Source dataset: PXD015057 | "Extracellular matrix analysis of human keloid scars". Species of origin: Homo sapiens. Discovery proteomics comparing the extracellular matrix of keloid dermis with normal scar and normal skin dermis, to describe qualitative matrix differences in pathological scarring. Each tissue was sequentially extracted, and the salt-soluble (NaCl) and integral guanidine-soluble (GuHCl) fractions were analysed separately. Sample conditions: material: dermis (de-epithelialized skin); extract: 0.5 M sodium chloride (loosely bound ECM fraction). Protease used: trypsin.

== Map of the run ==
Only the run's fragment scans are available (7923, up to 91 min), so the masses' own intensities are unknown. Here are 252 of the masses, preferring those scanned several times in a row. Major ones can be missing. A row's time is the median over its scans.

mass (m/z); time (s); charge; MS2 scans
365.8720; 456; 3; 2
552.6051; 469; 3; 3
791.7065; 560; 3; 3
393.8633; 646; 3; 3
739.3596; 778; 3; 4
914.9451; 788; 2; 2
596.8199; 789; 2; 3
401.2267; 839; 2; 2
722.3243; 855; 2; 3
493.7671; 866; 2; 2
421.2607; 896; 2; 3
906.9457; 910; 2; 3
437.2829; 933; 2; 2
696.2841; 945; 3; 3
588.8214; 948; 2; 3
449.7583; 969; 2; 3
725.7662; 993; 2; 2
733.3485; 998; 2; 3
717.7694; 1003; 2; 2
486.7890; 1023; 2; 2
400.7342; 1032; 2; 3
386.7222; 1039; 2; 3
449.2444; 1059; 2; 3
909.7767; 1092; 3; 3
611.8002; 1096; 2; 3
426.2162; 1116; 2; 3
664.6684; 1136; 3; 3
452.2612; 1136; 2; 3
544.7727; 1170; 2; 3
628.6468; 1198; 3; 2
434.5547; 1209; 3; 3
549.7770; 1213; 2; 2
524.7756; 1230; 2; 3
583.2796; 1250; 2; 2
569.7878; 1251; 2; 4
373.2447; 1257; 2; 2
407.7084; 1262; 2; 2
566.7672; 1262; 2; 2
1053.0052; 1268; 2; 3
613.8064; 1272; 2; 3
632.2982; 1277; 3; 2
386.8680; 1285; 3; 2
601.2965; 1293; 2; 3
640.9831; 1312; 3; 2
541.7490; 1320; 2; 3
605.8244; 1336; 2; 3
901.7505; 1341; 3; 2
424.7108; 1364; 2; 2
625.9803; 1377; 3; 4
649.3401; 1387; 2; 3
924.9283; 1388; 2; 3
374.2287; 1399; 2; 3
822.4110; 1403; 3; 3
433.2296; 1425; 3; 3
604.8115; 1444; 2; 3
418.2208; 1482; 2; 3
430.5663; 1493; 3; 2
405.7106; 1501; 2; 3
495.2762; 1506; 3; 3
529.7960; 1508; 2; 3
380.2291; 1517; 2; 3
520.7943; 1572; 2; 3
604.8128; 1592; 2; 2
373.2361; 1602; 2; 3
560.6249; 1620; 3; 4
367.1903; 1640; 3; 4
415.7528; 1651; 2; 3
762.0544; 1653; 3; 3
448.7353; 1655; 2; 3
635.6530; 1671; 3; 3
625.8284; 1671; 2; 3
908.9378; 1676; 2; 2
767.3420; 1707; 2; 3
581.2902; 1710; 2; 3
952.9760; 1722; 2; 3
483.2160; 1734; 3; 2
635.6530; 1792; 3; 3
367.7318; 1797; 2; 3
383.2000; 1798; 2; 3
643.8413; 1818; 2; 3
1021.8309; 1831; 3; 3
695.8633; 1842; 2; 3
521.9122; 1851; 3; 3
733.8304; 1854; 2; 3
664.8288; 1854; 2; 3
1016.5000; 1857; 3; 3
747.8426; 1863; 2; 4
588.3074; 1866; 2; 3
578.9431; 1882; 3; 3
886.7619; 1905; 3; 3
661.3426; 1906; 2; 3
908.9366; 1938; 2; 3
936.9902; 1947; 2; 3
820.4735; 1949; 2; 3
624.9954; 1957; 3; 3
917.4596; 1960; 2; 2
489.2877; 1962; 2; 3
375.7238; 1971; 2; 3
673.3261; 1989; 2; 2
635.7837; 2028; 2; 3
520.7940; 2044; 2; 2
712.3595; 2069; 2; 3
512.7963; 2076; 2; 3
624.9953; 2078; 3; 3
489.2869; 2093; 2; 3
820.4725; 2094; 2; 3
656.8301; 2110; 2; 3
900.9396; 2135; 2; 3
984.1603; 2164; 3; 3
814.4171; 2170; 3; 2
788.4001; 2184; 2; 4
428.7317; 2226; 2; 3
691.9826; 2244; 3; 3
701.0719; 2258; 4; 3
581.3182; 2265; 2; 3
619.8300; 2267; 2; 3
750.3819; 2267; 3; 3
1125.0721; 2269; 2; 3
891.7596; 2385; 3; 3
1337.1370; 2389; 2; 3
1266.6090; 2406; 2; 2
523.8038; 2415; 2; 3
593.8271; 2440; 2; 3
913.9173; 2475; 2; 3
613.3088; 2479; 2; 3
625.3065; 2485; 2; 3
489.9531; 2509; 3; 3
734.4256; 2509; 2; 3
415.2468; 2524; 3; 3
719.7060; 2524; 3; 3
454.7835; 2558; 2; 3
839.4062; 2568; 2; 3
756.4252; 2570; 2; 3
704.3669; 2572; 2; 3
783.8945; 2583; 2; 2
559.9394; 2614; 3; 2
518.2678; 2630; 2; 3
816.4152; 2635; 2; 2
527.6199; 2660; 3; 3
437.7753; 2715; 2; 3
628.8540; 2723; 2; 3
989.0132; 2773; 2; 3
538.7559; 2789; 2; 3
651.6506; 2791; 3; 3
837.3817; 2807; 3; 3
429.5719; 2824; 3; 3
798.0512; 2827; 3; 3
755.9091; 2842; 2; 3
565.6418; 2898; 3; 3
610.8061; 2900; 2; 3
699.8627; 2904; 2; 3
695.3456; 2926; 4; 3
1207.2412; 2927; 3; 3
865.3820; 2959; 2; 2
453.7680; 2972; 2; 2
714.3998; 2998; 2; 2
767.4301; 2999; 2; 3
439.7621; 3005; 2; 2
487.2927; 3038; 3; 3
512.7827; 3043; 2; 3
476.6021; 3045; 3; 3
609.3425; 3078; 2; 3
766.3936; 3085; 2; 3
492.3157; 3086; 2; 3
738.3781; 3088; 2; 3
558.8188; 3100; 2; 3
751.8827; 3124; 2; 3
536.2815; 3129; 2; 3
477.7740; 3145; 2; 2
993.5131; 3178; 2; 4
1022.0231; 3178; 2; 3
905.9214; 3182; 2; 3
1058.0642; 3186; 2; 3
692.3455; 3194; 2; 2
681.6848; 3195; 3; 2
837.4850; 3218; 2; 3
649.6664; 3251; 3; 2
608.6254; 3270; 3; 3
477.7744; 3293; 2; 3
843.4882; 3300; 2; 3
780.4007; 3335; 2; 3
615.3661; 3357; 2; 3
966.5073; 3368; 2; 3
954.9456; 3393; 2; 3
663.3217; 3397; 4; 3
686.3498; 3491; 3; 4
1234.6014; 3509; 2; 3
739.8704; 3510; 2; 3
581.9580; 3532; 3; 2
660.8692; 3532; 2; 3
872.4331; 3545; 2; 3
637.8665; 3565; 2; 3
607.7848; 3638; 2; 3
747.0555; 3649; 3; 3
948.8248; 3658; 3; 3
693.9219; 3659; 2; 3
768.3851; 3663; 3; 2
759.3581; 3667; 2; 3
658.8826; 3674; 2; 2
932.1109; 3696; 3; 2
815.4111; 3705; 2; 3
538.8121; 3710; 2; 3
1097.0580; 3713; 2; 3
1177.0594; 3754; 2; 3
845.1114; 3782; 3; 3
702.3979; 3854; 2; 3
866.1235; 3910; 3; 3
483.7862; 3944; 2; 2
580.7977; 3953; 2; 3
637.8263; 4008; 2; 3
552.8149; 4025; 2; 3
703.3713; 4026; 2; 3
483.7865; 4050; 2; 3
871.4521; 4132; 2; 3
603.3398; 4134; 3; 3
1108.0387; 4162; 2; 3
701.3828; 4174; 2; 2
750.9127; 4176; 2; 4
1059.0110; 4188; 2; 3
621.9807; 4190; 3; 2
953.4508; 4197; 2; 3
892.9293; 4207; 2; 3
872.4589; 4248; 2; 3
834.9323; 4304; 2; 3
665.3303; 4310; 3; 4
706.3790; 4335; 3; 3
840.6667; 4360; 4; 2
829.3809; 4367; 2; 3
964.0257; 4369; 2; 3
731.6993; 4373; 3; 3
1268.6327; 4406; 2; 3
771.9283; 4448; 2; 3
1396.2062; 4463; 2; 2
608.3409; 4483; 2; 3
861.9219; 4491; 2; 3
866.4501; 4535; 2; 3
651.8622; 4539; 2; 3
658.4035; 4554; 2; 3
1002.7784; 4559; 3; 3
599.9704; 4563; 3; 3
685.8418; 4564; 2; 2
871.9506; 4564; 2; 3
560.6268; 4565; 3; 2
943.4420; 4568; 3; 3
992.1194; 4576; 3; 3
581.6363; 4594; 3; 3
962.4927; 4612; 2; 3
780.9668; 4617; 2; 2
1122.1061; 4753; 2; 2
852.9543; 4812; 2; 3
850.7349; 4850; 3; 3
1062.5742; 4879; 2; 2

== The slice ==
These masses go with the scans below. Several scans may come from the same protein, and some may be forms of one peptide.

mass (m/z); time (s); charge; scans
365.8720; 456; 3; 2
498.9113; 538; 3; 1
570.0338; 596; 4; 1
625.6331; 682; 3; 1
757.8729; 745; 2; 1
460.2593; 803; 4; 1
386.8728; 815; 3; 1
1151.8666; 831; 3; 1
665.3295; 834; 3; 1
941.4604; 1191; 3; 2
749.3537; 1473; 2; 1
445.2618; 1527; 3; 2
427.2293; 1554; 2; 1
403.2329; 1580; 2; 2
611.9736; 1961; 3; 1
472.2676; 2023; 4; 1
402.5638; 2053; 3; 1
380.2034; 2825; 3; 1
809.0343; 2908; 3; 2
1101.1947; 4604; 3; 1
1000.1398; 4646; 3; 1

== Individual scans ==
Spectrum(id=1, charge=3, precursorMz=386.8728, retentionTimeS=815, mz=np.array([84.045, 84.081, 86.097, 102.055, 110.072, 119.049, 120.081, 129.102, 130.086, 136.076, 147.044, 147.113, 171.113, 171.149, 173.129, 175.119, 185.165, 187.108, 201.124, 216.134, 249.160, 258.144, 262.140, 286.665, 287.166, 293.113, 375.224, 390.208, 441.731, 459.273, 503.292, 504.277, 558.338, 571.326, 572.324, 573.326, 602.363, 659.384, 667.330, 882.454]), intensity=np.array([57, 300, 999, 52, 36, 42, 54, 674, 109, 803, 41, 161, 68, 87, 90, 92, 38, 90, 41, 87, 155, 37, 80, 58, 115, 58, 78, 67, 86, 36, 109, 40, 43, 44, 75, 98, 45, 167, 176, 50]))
Top candidate: YISKYELDK
Estimated confidence: near certain
Peaks accounted for:
84.045 imm. E-18
84.081 imm. K-17
86.097 imm. L/I
102.055 imm. E
129.102 y1-18
130.086 y1-17
136.076 imm. Y
147.113 y1
173.129 int. IS-28
201.124 int. IS
216.134 int. SK
249.160 a2
262.140 y2
293.113 int. YE
375.224 y3
441.731 y7^2+
667.330 y5
882.454 y7

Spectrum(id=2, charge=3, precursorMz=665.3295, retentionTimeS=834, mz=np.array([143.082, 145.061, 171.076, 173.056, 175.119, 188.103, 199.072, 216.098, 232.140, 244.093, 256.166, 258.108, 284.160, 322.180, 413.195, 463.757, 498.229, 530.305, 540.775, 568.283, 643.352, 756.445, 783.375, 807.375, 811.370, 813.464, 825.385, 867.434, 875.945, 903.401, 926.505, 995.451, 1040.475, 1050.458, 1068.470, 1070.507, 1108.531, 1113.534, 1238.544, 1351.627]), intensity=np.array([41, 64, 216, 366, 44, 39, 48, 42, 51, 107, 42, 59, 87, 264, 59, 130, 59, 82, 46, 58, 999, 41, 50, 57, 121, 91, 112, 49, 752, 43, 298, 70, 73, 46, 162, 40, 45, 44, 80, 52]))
Top candidate: no peptide assigned

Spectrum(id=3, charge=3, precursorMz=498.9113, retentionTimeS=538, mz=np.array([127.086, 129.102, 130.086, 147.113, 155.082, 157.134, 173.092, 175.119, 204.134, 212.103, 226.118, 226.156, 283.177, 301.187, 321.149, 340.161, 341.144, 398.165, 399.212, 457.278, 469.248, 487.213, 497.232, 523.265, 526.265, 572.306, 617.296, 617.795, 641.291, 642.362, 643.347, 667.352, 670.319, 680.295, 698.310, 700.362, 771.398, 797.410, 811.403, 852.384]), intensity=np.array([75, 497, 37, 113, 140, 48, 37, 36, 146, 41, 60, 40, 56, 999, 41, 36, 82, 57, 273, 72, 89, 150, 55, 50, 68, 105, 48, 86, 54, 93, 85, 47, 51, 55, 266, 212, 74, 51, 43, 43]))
Top candidate: GDKGEPGGPGADGVPGK
Estimated confidence: near certain
Peaks accounted for:
127.086 int. PG-28
129.102 y1-18
130.086 y1-17
147.113 y1
155.082 int. PG
204.134 y2
212.103 int. PGG
226.118 int. PGA
283.177 y3-18
301.187 y3
321.149 b7^2+
340.161 b4-18
341.144 b4-17
398.165 int. PGADG
399.212 y9^2+
457.278 y5
487.213 b5
497.232 int. PGADGV
572.306 y6
641.291 b7
643.347 y7
670.319 a8
680.295 b8-18
698.310 b8
700.362 y8
797.410 y9
852.384 b10

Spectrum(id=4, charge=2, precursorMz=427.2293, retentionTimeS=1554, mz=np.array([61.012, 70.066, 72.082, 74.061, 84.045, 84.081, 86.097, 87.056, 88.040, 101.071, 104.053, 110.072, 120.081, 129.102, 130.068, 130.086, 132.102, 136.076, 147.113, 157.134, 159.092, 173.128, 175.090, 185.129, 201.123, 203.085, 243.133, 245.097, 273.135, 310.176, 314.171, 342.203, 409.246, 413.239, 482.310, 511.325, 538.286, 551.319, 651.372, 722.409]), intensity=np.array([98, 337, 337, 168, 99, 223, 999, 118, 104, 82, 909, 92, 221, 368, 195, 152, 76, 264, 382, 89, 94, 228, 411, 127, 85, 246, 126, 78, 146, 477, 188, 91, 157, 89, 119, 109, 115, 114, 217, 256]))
Top candidate: MALEVYK
Estimated confidence: near certain
Peaks accounted for:
72.082 imm. V
84.045 imm. E-18
84.081 imm. K-17
86.097 imm. L/I
104.053 imm. M
129.102 y1-18
130.086 y1-17
136.076 imm. Y
147.113 y1
157.134 int. AL-28
175.090 a2
185.129 int. AL
203.085 b2
243.133 int. LE
310.176 y2
314.171 int. ALE
342.203 int. LEV
409.246 y3
413.239 int. ALEV
538.286 y4
651.372 y5
722.409 y6

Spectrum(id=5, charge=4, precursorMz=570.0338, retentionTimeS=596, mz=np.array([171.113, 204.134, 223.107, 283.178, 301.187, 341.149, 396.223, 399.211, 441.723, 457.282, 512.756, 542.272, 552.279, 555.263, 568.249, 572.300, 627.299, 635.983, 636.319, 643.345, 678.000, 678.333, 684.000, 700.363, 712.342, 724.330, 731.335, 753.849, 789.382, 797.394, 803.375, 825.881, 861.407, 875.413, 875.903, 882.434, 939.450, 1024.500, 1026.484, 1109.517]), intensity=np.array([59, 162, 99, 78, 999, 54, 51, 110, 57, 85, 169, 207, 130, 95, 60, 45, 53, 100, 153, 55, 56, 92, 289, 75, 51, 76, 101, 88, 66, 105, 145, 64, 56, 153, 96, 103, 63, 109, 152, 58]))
Top candidate: GGLGSP(+15.99)GPKGDKGEP(+15.99)GGPGADGVPGK
Estimated confidence: long shot
Peaks accounted for:
171.113 int. GL
204.134 y2
283.178 y3-18
301.187 y3
396.223 int. P(+15.99)GPK
399.211 y9^2+
457.282 y5
512.756 y12^2+
572.300 y6
627.299 b14^2+
635.983 y21^3+
636.319 y21^3+ isotope
643.345 y7
684.000 y23^3+
700.363 y8
712.342 b16^2+
789.382 b18^2+
939.450 b11
1024.500 y12

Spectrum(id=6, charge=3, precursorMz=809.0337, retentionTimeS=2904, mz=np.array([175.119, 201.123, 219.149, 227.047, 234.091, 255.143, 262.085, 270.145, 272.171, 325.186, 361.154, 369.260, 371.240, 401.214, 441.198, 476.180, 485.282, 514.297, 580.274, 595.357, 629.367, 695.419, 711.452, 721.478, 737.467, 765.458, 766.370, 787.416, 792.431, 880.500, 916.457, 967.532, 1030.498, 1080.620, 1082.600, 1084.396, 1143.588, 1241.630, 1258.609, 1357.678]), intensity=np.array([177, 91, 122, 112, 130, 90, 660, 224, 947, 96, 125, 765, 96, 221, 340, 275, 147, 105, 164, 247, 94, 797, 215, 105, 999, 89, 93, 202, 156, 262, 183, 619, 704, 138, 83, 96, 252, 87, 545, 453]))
Top candidate: VFC(+57.02)NM(+15.99)ETGETC(+57.02)ISANPLNVPR
Estimated confidence: very likely
Peaks accounted for:
175.119 y1
219.149 a2
255.143 y2-17
272.171 y2
325.186 int. NPL
371.240 y3
485.282 y4
695.419 y6
792.431 y7-17
880.500 y8
967.532 y9
1080.620 y10
Probably co-isolated: TC(+57.02)VDINEC(+57.02)LLEPR, charge 2, m/z 809.88; its peaks: b2 262.085, b3 361.154, y3 401.214, b4 476.180, y4 514.297, y6 787.416, y7 916.457, y8 1030.498, y9 1143.588, y10 1258.609, y11 1357.678

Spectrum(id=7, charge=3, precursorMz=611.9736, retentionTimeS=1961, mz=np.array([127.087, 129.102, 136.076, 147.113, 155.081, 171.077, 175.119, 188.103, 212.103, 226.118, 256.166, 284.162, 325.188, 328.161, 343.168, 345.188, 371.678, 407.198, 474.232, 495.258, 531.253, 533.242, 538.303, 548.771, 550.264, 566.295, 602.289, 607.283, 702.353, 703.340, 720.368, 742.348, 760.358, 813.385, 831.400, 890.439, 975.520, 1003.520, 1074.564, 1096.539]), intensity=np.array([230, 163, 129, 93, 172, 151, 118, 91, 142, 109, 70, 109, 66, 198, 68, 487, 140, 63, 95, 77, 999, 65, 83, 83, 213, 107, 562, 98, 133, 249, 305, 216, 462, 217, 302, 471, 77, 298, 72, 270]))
Top candidate: GPP(+15.99)GPQGLP(+15.99)GLAGTAGEP(+15.99)GR
Estimated confidence: toss-up
Peaks accounted for:
127.087 a2
155.081 b2
171.077 int. P(+15.99)G
175.119 y1
226.118 int. PQ
284.162 int. GLP(+15.99)
328.161 y3-17
343.168 y7-18^2+
345.188 y3
371.678 y8-18^2+
407.198 y9-18^2+
474.232 y4
531.253 y5
533.242 b6-17
548.771 y12-18^2+
550.264 b6
566.295 int. P(+15.99)GPQGL
602.289 y6
607.283 b7
702.353 b8-18
703.340 y7
720.368 b8
742.348 y8-18
760.358 y8
813.385 y9-18
831.400 y9
890.439 b10
975.520 a11
1003.520 b11
1074.564 b12
1096.539 y12-18

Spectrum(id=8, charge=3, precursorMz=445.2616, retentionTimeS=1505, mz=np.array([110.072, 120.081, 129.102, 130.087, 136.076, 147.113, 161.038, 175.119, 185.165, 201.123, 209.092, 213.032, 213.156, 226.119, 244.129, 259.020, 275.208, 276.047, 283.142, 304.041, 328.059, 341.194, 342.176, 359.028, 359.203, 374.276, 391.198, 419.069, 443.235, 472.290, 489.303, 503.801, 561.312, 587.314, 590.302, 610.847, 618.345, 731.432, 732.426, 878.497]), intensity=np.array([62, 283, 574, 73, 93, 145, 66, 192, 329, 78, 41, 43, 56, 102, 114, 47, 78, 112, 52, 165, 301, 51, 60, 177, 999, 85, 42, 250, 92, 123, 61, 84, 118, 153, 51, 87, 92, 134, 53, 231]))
Top candidate: LVDKFLEDVKK
Estimated confidence: near certain
Peaks accounted for:
120.081 imm. F
129.102 y1-18
130.087 y1-17
147.113 y1
185.165 a2
213.156 b2
275.208 y2
374.276 y3
391.198 int. DKF
489.303 y4
503.801 y8^2+
561.312 y9^2+
610.847 y10^2+
618.345 y5
731.432 y6
878.497 y7

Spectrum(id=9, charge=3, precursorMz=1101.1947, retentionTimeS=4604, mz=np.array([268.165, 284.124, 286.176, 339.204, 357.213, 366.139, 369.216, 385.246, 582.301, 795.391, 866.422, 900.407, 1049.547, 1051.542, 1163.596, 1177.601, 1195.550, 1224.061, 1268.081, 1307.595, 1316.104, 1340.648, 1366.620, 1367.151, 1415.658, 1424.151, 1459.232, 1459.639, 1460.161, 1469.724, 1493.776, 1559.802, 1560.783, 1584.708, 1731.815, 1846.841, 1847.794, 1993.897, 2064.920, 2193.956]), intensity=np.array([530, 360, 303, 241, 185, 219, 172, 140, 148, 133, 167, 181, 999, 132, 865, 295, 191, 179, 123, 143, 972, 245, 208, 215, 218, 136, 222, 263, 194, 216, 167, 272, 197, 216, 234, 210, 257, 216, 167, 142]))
Top candidate: VSVVANTPSGPVEAFDFDEYQPEMLEKFR
Estimated confidence: near certain
Peaks accounted for:
268.165 b3-18
286.176 b3
357.213 int. SVVA
385.246 b4
866.422 y13^2+
1049.547 y8
1177.601 y9
1195.550 y19^2+
1224.061 y20^2+
1307.595 y22-17^2+
1316.104 y22^2+
1340.648 y10
1366.620 y23^2+
1469.724 y11
1584.708 y12
1731.815 y13
1846.841 y14
1993.897 y15
2064.920 y16
2193.956 y17

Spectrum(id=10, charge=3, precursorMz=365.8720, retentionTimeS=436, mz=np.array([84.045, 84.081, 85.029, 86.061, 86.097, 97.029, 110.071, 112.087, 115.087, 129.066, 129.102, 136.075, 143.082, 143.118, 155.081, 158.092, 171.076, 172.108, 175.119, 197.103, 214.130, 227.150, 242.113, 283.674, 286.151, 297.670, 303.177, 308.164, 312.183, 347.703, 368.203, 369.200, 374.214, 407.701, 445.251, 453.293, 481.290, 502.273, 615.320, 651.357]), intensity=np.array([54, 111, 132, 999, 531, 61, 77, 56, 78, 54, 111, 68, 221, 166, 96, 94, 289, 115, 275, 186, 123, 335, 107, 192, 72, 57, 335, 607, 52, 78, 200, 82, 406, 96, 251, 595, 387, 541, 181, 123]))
Top candidate: GRPGLP(+15.99)GAAGAR
Estimated confidence: very likely
Peaks accounted for:
86.097 imm. L/I
112.087 imm. R-17
115.087 int. AA-28
129.066 int. GA
143.082 int. AA
155.081 int. PG
158.092 y1-17
171.076 int. P(+15.99)G
175.119 y1
197.103 b2-17
214.130 b2
242.113 int. P(+15.99)GA
286.151 y3-17
297.670 b6^2+
303.177 y3
308.164 y7^2+
368.203 b4
374.214 y4
445.251 y5
453.293 a5
481.290 b5
502.273 y6
615.320 y7
651.357 b7

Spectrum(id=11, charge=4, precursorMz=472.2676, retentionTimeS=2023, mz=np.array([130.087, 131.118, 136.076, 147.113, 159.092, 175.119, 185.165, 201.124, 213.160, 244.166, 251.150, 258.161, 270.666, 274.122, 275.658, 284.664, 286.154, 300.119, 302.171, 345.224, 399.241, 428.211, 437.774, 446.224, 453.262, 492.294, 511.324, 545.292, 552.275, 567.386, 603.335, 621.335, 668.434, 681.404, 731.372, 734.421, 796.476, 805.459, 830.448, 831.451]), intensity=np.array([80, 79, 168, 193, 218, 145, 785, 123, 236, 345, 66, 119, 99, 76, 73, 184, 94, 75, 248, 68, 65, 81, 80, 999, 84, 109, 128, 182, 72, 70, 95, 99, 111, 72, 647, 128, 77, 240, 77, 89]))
Top candidate: LRGGSPLNTGKALEFVAR
Estimated confidence: very likely
Peaks accounted for:
175.119 y1
275.658 b6-18^2+
284.664 b6^2+
345.224 y3
453.262 b5-18
492.294 y4
603.335 y11^2+
621.335 y5
681.404 b7
734.421 y6
805.459 y7

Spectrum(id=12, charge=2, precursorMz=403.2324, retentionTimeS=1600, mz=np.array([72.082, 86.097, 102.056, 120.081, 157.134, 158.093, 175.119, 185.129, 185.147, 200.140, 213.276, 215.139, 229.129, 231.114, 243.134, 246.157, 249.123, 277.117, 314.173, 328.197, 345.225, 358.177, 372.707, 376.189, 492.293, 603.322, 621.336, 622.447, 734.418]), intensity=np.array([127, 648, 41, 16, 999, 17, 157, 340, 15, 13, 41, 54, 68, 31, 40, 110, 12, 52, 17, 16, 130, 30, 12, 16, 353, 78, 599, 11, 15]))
Compared with scan 11, this peptide measures about 1080.59 Da lighter. Recurring here: that scan's y1, y3, y4, y5 and y6.
Top candidate: ALEFVAR
Estimated confidence: near certain
Peaks accounted for:
72.082 imm. V
86.097 imm. L/I
102.056 imm. E
120.081 imm. F
157.134 a2
158.093 y1-17
175.119 y1
185.129 b2
215.139 int. LE-28
229.129 y2-17
243.134 int. LE
246.157 y2
249.123 int. EF-28
277.117 int. EF
314.173 b3
328.197 y3-17
345.225 y3
358.177 int. EFV-18
376.189 int. EFV
492.293 y4
603.322 y5-18
621.336 y5
734.418 y6

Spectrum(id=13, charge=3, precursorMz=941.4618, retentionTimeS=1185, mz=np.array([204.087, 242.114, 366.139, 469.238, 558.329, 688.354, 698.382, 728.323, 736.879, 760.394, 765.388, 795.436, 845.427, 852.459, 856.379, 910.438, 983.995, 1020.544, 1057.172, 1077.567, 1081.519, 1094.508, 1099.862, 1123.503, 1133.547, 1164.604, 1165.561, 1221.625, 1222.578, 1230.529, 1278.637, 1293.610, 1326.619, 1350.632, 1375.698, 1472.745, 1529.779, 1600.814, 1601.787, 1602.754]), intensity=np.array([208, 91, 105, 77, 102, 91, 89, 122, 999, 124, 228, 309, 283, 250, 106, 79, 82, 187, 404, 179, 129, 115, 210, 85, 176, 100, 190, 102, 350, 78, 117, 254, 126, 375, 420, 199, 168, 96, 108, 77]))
Top candidate: GAP(+15.99)GEKGEGGPP(+15.99)GVAGPPGGSGPAGPP(+15.99)GPQGVK
Estimated confidence: long shot
Peaks accounted for:
242.114 b3
688.354 y16^2+
698.382 y7
736.879 y17^2+
765.388 y18^2+
795.436 y8
852.459 y9
856.379 b10
983.995 y23^2+
1020.544 y11
1077.567 y12
1123.503 b13
1164.604 y13
1221.625 y14
1222.578 b14
1278.637 y15
1293.610 b15
1350.632 b16
1375.698 y16
1472.745 y17
1529.779 y18
1600.814 y19

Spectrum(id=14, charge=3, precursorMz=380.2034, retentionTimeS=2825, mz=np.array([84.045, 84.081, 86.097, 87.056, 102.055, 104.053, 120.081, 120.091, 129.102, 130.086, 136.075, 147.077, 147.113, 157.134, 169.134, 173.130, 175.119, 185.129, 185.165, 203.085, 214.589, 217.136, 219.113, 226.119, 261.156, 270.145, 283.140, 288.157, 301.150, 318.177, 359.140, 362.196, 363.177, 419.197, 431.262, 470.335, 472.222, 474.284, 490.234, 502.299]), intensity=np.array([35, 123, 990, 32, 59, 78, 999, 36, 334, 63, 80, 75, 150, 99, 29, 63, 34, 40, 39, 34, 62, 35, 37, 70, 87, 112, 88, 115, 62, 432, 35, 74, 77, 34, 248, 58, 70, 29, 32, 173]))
Top candidate: SSIMAFAIGNK
Estimated confidence: near certain
Peaks accounted for:
84.081 imm. K-17
86.097 imm. L/I
87.056 imm. N
104.053 imm. M
120.081 imm. F
129.102 y1-18
130.086 y1-17
147.077 a2
147.113 y1
157.134 int. AI-28
185.129 int. AI
203.085 int. MA
219.113 int. AF
261.156 y2
270.145 b3-18
288.157 b3
301.150 y3-17
318.177 y3
419.197 b4
431.262 y4
472.222 b5-18
490.234 b5
502.299 y5

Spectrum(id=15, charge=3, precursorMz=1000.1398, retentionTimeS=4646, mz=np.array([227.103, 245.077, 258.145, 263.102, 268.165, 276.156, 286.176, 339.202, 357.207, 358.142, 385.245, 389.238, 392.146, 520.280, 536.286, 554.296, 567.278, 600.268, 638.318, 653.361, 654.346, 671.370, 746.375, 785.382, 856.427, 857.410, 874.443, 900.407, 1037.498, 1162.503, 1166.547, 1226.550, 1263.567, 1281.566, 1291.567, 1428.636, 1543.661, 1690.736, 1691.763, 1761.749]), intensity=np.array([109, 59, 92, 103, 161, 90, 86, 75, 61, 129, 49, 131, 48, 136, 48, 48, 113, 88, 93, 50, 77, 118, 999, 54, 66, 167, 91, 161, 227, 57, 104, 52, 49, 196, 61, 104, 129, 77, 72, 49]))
Against scan 9, this peptide measures about 303.16 Da lighter. The peaks in common include scan 9's b3 and b4. Moved by the same mass: scan 9's y8 to 746.375 (y6 here), y10 to 1037.498 (y8 here), y11 to 1166.547 (y9 here), y12 to 1281.566 (y10 here), y13 to 1428.636 (y11 here).
Top candidate: VSVVANTPSGPVEAFDFDEYQPEMLEK
Estimated confidence: near certain
Peaks accounted for:
227.103 int. PE
245.077 int. DE
258.145 y2-18
263.102 int. FD
268.165 b3-18
276.156 y2
286.176 b3
358.142 int. PEM
385.245 b4
389.238 y3
392.146 int. FDE
520.280 y4
567.278 int. PSGPVE
600.268 int. PEMLE
653.361 b7-18
654.346 b7-17
671.370 b7
746.375 y6
856.427 y7-18
857.410 y7-17
1037.498 y8
1166.547 y9
1263.567 y10-18
1281.566 y10
1428.636 y11
1543.661 y12
1690.736 y13

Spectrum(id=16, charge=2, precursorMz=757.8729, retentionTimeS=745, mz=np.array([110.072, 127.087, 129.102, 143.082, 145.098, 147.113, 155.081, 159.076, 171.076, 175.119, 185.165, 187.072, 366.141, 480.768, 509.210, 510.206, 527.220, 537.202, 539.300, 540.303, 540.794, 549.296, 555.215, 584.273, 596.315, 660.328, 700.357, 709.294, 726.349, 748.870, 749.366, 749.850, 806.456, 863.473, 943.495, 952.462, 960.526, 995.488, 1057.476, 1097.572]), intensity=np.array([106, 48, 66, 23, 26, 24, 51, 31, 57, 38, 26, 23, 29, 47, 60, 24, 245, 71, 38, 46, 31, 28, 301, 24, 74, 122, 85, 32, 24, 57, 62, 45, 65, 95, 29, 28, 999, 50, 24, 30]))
Top candidate: DGTSGHPGPIGPP(+15.99)GPR
Estimated confidence: likely
Peaks accounted for:
110.072 imm. H
127.087 int. PG-28
143.082 int. P(+15.99)G-28
155.081 int. PG
159.076 int. GT
171.076 int. P(+15.99)G
175.119 y1
480.768 y10^2+
527.220 a6
537.202 b6-18
549.296 y11^2+
555.215 b6
596.315 y6
700.357 y15^2+
709.294 b8
748.870 prec-18^2+
749.366 prec-18^2+ isotope
806.456 y8
863.473 y9
943.495 y10-17
960.526 y10

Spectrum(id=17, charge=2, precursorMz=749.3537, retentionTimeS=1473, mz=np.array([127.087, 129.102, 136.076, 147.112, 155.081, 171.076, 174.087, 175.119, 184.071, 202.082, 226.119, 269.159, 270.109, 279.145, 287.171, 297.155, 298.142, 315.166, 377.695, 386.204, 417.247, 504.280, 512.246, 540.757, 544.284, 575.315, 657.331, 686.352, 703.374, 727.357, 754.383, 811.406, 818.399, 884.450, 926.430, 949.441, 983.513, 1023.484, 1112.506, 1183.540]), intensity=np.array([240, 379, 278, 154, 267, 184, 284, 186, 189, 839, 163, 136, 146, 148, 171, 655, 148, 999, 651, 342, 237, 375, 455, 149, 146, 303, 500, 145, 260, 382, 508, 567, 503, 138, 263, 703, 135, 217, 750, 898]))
Top candidate: NSIAYMDQASGNVK
Estimated confidence: near certain
Peaks accounted for:
129.102 y1-18
136.076 imm. Y
147.112 y1
174.087 a2
184.071 b2-18
202.082 b2
287.171 a3
297.155 b3-18
298.142 b3-17
315.166 b3
386.204 b4
417.247 y4
504.280 y5
575.315 y6
686.352 y7-17
703.374 y7
818.399 y8
949.441 y9
1112.506 y10
1183.540 y11

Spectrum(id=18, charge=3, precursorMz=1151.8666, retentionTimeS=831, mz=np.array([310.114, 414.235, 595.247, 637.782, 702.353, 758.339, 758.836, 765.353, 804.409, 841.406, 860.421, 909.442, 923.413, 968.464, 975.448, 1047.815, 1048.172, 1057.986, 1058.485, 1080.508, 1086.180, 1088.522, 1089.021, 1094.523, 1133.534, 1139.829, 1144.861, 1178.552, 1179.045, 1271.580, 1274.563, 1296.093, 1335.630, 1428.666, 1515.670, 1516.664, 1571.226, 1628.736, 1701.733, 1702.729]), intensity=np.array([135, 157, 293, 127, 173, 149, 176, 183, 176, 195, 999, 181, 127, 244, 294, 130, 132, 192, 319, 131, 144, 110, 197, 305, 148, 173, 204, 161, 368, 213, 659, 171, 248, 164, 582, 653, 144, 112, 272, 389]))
Top candidate: unidentified

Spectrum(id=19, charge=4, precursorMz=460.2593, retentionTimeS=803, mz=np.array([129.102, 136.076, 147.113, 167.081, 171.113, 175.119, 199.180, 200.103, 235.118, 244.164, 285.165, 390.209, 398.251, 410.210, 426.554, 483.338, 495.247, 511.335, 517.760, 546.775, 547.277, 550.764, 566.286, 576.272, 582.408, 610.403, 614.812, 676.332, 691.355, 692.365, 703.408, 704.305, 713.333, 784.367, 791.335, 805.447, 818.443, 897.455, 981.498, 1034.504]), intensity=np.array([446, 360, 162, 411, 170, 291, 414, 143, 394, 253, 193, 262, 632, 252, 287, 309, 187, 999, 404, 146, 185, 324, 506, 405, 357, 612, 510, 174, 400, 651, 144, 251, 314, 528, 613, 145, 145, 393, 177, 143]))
Top candidate: RQLIVPPHLAHGESGAR
Estimated confidence: near certain
Peaks accounted for:
175.119 y1
235.118 int. PH
285.165 b2
390.209 y4
398.251 b3
410.210 y12^3+
483.338 a4
511.335 b4
517.760 y10^2+
566.286 y11^2+
576.272 y6
582.408 a5
610.403 b5
614.812 y12^2+
713.333 y7
784.367 y8
897.455 y9
1034.504 y10

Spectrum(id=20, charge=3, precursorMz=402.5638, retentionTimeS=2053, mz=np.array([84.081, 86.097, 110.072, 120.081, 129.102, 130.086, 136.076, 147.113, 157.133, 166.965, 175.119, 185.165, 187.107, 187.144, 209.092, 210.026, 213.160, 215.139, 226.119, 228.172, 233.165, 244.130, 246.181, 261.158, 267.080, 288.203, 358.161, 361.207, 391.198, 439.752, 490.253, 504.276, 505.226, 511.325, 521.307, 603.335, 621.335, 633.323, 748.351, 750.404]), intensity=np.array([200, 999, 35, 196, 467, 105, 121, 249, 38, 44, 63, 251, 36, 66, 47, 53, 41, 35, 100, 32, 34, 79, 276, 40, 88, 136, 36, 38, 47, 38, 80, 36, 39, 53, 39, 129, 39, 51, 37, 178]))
Compared with scan 8, this peptide measures about 128.09 Da lighter. Recurring here: that scan's b2 and y1. Moved by the same mass: scan 8's y3 to 246.181 (y2 here), y4 to 361.207 (y3 here), y5 to 490.253 (y4 here), y6 to 603.335 (y5 here), y7 to 750.404 (y6 here).
Top candidate: LVDKFLEDVK
Estimated confidence: near certain
Peaks accounted for:
84.081 imm. K-17
86.097 imm. L/I
120.081 imm. F
129.102 y1-18
130.086 y1-17
147.113 y1
185.165 a2
213.160 b2
228.172 y2-18
233.165 int. FL-28
244.130 int. DK
246.181 y2
261.158 int. FL
358.161 int. LED
361.207 y3
391.198 int. DKF
439.752 y7^2+
490.253 y4
505.226 int. FLED
603.335 y5
750.404 y6

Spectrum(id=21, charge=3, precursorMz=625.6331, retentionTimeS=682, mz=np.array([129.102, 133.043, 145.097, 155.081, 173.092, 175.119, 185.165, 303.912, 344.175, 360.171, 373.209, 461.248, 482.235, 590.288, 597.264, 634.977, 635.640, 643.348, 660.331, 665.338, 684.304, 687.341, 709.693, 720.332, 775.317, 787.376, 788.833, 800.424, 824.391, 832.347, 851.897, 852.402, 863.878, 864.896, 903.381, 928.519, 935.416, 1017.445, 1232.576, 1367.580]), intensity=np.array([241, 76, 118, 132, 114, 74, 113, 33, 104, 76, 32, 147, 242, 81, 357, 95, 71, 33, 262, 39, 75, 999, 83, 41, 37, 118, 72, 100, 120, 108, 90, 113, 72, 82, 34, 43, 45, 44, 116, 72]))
Top candidate: ATEDEGSEQKIPEATNR
Estimated confidence: very likely
Peaks accounted for:
145.097 a2
155.081 b2-18
173.092 b2
175.119 y1
344.175 y6^2+
461.248 y4
590.288 y5
665.338 y12^2+
687.341 y6
787.376 y14^2+
800.424 y7
851.897 y15^2+
852.402 y15^2+ isotope
928.519 y8

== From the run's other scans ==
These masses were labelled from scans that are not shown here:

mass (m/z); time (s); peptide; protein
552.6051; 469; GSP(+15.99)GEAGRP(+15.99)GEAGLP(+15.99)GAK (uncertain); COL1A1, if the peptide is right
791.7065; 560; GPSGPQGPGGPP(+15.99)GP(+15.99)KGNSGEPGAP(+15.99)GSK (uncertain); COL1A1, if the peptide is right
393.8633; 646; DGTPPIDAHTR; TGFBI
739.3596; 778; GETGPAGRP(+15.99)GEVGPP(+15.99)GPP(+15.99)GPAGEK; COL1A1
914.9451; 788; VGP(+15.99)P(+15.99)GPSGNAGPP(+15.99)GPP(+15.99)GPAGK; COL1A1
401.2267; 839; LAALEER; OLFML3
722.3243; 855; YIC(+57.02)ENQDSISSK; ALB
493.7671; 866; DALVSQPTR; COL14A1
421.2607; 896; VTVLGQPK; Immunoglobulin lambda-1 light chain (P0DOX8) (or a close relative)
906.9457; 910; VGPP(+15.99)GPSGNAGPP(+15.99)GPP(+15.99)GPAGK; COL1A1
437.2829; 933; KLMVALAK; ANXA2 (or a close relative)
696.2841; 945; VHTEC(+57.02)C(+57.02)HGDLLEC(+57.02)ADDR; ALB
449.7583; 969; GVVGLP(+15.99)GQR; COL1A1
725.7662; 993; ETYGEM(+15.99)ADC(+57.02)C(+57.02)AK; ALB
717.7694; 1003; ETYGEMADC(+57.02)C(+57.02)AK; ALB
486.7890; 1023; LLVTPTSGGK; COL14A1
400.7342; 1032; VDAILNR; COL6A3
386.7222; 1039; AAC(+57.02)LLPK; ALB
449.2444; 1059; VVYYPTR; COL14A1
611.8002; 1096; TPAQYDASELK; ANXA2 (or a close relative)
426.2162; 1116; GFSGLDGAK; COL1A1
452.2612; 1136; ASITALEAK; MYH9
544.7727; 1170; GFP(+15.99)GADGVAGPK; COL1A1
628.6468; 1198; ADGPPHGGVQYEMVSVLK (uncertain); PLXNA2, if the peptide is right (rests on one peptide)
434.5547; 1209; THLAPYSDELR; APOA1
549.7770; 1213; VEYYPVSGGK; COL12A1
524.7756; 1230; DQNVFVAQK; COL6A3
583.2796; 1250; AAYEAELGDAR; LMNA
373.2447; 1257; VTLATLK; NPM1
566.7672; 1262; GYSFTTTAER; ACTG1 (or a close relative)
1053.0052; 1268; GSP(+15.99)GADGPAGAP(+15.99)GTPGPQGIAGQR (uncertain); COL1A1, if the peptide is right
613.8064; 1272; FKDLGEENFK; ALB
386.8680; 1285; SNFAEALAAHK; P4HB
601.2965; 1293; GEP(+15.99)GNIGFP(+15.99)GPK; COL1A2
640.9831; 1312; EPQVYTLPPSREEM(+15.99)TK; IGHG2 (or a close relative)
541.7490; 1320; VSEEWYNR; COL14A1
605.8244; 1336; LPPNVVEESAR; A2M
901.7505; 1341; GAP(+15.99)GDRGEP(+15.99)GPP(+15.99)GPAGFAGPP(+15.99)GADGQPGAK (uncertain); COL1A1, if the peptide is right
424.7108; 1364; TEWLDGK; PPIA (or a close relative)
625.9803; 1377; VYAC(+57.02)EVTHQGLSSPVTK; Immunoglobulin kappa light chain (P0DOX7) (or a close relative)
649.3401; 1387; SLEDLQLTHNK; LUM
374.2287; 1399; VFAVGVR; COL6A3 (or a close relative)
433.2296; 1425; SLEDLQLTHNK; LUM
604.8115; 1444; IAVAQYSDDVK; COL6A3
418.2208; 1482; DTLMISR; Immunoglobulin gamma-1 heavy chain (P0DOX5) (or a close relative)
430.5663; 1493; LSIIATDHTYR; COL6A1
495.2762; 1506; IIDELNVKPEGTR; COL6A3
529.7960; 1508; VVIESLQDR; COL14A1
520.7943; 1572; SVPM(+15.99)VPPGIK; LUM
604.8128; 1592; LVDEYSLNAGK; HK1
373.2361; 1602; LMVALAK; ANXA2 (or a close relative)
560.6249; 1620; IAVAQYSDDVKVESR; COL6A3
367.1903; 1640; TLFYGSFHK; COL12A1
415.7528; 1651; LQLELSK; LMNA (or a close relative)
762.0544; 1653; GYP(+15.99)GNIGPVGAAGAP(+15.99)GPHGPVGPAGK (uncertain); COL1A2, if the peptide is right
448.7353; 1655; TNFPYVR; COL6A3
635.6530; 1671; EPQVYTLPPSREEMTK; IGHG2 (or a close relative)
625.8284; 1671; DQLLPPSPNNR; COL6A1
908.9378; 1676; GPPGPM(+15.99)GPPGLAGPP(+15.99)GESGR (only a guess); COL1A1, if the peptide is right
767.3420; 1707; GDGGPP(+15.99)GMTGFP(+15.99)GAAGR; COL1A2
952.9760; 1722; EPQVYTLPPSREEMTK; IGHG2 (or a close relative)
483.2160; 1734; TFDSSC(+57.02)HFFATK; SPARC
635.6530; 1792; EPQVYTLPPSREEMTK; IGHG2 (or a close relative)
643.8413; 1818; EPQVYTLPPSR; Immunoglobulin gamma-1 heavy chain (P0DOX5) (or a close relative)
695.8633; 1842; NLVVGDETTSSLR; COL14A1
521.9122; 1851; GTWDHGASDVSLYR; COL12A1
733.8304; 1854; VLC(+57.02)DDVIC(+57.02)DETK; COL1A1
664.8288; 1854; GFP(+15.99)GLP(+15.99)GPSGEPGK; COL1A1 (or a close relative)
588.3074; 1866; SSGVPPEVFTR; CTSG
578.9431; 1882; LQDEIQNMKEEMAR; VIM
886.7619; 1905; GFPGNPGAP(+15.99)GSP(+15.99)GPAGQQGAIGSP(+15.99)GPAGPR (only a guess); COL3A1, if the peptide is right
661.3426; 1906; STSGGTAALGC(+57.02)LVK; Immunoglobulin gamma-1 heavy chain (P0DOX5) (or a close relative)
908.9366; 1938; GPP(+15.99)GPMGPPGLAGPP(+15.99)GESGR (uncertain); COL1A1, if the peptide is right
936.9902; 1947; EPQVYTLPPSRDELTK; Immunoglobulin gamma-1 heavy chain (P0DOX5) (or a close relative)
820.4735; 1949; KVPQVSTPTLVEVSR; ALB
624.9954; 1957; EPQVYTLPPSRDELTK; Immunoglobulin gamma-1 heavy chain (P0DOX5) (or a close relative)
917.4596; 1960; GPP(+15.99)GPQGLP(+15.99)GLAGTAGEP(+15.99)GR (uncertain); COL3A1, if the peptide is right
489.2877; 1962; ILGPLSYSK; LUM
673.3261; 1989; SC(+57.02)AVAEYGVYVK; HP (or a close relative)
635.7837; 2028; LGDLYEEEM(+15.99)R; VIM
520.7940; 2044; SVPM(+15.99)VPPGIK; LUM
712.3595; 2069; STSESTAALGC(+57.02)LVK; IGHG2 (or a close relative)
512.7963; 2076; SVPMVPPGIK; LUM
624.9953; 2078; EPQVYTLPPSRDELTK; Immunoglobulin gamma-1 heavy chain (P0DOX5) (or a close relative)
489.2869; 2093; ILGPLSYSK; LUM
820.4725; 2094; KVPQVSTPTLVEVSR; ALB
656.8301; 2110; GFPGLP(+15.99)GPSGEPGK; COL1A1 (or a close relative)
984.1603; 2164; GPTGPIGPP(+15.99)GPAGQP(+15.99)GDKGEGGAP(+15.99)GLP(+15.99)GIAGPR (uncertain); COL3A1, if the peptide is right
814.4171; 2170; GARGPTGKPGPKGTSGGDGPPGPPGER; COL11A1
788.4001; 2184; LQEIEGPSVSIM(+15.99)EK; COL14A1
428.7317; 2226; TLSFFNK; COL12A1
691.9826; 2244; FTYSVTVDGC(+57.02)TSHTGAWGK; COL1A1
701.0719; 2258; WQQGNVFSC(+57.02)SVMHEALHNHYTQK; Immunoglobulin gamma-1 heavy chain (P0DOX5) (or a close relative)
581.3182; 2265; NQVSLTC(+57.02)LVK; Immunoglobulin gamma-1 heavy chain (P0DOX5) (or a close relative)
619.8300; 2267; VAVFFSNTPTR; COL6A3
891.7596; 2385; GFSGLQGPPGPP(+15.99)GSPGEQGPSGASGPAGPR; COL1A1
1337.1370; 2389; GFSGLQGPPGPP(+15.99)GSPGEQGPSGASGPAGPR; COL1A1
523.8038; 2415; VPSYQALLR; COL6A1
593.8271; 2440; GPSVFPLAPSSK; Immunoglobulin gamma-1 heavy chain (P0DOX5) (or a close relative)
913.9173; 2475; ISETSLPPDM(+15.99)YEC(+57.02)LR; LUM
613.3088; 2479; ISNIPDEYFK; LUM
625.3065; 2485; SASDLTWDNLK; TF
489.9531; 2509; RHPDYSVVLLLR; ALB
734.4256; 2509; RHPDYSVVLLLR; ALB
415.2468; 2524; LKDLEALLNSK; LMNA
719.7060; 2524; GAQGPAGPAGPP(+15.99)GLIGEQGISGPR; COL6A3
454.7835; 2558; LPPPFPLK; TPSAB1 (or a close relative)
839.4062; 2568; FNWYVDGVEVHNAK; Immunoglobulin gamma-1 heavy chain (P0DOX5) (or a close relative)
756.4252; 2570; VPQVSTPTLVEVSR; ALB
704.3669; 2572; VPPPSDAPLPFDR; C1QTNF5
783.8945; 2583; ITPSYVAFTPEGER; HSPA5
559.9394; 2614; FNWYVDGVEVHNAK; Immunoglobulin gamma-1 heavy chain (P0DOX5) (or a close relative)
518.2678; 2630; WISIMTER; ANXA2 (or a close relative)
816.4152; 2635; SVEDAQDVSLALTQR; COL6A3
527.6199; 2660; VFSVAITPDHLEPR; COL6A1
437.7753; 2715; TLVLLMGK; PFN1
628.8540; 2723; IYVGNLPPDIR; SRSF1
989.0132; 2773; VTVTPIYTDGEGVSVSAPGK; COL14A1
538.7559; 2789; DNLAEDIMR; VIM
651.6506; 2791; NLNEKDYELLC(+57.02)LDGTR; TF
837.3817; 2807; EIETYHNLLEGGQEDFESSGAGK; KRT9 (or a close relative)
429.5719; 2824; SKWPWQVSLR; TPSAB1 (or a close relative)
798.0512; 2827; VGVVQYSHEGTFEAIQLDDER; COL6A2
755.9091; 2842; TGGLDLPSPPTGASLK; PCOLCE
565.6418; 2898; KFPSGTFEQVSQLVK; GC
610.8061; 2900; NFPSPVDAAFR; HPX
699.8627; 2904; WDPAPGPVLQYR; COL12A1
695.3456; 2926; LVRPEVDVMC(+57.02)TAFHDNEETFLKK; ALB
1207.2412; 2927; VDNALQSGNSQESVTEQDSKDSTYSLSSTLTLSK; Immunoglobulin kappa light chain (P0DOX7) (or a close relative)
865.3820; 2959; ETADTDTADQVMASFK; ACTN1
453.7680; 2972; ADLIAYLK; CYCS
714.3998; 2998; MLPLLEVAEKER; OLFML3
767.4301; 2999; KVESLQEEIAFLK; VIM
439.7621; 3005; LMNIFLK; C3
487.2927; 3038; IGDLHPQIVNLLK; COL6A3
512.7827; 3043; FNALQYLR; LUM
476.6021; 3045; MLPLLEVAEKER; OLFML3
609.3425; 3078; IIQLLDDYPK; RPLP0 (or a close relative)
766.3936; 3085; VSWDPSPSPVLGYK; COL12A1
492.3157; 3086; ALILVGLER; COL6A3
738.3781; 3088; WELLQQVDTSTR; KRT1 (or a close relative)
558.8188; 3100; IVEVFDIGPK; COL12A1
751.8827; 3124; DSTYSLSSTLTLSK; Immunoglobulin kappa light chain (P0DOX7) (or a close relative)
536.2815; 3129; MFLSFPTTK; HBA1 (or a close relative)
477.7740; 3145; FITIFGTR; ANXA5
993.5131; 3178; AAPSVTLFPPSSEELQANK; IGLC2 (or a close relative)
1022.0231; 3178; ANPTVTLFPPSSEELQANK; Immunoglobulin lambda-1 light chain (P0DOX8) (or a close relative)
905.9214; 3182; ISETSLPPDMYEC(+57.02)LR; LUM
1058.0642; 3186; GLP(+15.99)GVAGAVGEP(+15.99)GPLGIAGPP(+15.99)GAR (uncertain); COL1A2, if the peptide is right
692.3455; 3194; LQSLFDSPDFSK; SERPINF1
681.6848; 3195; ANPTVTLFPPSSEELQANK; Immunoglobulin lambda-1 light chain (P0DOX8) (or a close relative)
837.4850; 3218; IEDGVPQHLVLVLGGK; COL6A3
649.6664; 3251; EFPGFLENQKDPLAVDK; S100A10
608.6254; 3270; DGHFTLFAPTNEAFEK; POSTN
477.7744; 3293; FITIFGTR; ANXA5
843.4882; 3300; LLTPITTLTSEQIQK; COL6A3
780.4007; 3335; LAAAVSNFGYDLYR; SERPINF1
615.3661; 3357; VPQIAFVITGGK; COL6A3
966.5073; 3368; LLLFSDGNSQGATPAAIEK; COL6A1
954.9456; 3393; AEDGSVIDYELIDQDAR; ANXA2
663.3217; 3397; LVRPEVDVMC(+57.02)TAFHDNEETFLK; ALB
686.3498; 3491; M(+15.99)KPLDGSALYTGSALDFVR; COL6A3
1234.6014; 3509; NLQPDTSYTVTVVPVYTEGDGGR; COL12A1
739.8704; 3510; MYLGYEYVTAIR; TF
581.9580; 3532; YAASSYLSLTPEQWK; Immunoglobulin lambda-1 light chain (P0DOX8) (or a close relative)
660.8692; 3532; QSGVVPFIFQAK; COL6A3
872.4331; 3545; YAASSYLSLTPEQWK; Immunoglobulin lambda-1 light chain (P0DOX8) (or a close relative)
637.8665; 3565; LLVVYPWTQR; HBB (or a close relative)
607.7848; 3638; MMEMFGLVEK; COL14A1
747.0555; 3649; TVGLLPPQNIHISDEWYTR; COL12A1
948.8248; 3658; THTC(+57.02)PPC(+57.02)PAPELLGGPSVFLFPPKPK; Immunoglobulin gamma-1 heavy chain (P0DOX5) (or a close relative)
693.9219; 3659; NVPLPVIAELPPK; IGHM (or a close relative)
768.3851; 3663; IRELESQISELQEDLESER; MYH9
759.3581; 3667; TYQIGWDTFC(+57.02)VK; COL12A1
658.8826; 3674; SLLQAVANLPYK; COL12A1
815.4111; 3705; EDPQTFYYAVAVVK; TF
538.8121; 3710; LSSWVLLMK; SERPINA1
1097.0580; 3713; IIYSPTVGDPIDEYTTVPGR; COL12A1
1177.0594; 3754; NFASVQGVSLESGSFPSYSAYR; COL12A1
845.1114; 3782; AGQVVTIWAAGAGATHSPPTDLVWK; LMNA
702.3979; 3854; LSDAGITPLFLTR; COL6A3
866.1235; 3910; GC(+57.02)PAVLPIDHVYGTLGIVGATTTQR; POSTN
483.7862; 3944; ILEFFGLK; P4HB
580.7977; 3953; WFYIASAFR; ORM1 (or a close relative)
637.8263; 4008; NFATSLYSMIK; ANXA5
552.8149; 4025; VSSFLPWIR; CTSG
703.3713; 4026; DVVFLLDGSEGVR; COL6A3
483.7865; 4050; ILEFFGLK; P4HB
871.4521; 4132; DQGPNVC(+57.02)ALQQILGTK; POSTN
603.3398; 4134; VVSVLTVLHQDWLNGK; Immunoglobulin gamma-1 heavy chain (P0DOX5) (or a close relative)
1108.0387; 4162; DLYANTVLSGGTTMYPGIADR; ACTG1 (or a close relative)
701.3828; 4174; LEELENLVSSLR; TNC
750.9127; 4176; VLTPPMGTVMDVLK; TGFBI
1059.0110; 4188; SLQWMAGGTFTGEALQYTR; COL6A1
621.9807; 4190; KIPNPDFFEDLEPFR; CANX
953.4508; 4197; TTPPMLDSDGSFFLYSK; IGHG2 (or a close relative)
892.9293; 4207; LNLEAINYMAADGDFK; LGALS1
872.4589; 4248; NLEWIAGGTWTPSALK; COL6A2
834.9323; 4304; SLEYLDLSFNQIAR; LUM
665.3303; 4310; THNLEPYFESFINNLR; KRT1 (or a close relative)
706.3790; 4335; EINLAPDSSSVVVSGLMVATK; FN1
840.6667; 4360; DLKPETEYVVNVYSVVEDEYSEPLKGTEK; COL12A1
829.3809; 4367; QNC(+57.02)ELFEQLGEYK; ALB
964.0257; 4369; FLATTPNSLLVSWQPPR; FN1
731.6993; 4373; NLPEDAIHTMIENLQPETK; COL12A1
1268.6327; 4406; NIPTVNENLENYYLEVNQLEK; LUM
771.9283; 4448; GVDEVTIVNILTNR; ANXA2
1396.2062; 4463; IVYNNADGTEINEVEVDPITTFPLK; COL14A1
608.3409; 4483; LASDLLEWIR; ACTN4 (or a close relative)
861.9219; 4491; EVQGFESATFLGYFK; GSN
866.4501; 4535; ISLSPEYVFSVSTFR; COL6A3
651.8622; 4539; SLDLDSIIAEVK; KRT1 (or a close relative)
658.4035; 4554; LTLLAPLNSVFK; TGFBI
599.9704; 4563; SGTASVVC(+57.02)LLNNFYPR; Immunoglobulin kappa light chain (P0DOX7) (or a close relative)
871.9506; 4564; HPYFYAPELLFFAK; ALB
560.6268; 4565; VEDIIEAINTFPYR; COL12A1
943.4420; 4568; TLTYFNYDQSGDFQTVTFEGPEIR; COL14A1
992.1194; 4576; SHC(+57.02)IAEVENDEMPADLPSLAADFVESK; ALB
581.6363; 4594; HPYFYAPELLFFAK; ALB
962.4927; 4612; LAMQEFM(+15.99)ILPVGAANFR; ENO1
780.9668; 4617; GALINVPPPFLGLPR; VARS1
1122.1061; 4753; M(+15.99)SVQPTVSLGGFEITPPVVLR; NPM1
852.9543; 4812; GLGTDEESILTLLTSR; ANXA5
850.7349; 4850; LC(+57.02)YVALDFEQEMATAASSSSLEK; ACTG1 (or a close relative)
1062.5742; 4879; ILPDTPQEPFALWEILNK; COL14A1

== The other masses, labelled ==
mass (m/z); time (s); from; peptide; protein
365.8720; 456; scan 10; GRPGLP(+15.99)GAAGAR; COL3A1
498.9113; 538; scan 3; GDKGEPGGPGADGVPGK; COL3A1
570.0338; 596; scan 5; GGLGSP(+15.99)GPKGDKGEP(+15.99)GGPGADGVPGK (only a guess); COL3A1, if the peptide is right
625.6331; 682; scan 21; ATEDEGSEQKIPEATNR; SERPINC1
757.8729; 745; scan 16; DGTSGHPGPIGPP(+15.99)GPR (uncertain); COL3A1, if the peptide is right
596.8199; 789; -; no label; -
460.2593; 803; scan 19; RQLIVPPHLAHGESGAR; FKBP10
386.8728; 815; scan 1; YISKYELDK; C3
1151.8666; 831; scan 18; no label; -
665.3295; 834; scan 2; no label; -
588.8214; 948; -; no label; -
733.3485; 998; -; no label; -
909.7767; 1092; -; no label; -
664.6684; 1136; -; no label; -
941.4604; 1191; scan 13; GAP(+15.99)GEKGEGGPP(+15.99)GVAGPPGGSGPAGPP(+15.99)GPQGVK (only a guess); COL3A1, if the peptide is right
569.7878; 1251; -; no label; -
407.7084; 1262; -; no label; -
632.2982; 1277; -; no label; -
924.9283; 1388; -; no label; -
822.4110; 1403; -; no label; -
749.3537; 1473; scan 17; NSIAYMDQASGNVK; COL3A1
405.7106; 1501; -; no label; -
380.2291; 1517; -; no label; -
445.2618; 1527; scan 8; LVDKFLEDVKK; SERPINA1
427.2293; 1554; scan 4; MALEVYK; C4BPA
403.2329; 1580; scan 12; ALEFVAR; COL6A3
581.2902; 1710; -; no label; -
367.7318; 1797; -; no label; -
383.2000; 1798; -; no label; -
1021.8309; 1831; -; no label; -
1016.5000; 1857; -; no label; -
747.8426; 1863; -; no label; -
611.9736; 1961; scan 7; GPP(+15.99)GPQGLP(+15.99)GLAGTAGEP(+15.99)GR (uncertain); COL3A1, if the peptide is right
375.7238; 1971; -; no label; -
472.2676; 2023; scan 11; LRGGSPLNTGKALEFVAR; COL6A3
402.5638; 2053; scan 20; LVDKFLEDVK; SERPINA1
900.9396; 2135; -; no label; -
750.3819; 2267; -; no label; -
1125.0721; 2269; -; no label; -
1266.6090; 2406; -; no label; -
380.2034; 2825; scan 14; SSIMAFAIGNK; COL6A3
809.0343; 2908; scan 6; VFC(+57.02)NM(+15.99)ETGETC(+57.02)ISANPLNVPR; COL3A1
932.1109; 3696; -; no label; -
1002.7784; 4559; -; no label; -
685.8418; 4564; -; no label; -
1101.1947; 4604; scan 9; VSVVANTPSGPVEAFDFDEYQPEMLEKFR; COL6A3
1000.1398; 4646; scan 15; VSVVANTPSGPVEAFDFDEYQPEMLEK; COL6A3

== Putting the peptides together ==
- Scans 3, 6, 10 and 17: 4 peptides of Collagen alpha-1(III) chain (COL3A1, P02461). These scans cover residues 309-320, 741-757, 1292-1312 and 1374-1387 of its 1466 residues. Scans 5, 7, 13 and 16 may belong here too.
- Scans 8 and 20: 2 peptides of Alpha-1-antitrypsin (SERPINA1, P01009). These scans cover residues 150-160 of its 418 residues.
- Scans 9, 11, 12, 14 and 15: 5 peptides of Collagen alpha-3(VI) chain (COL6A3, P12111). These scans cover residues 575-585, 1508-1525 and 1887-1915 of its 3177 residues.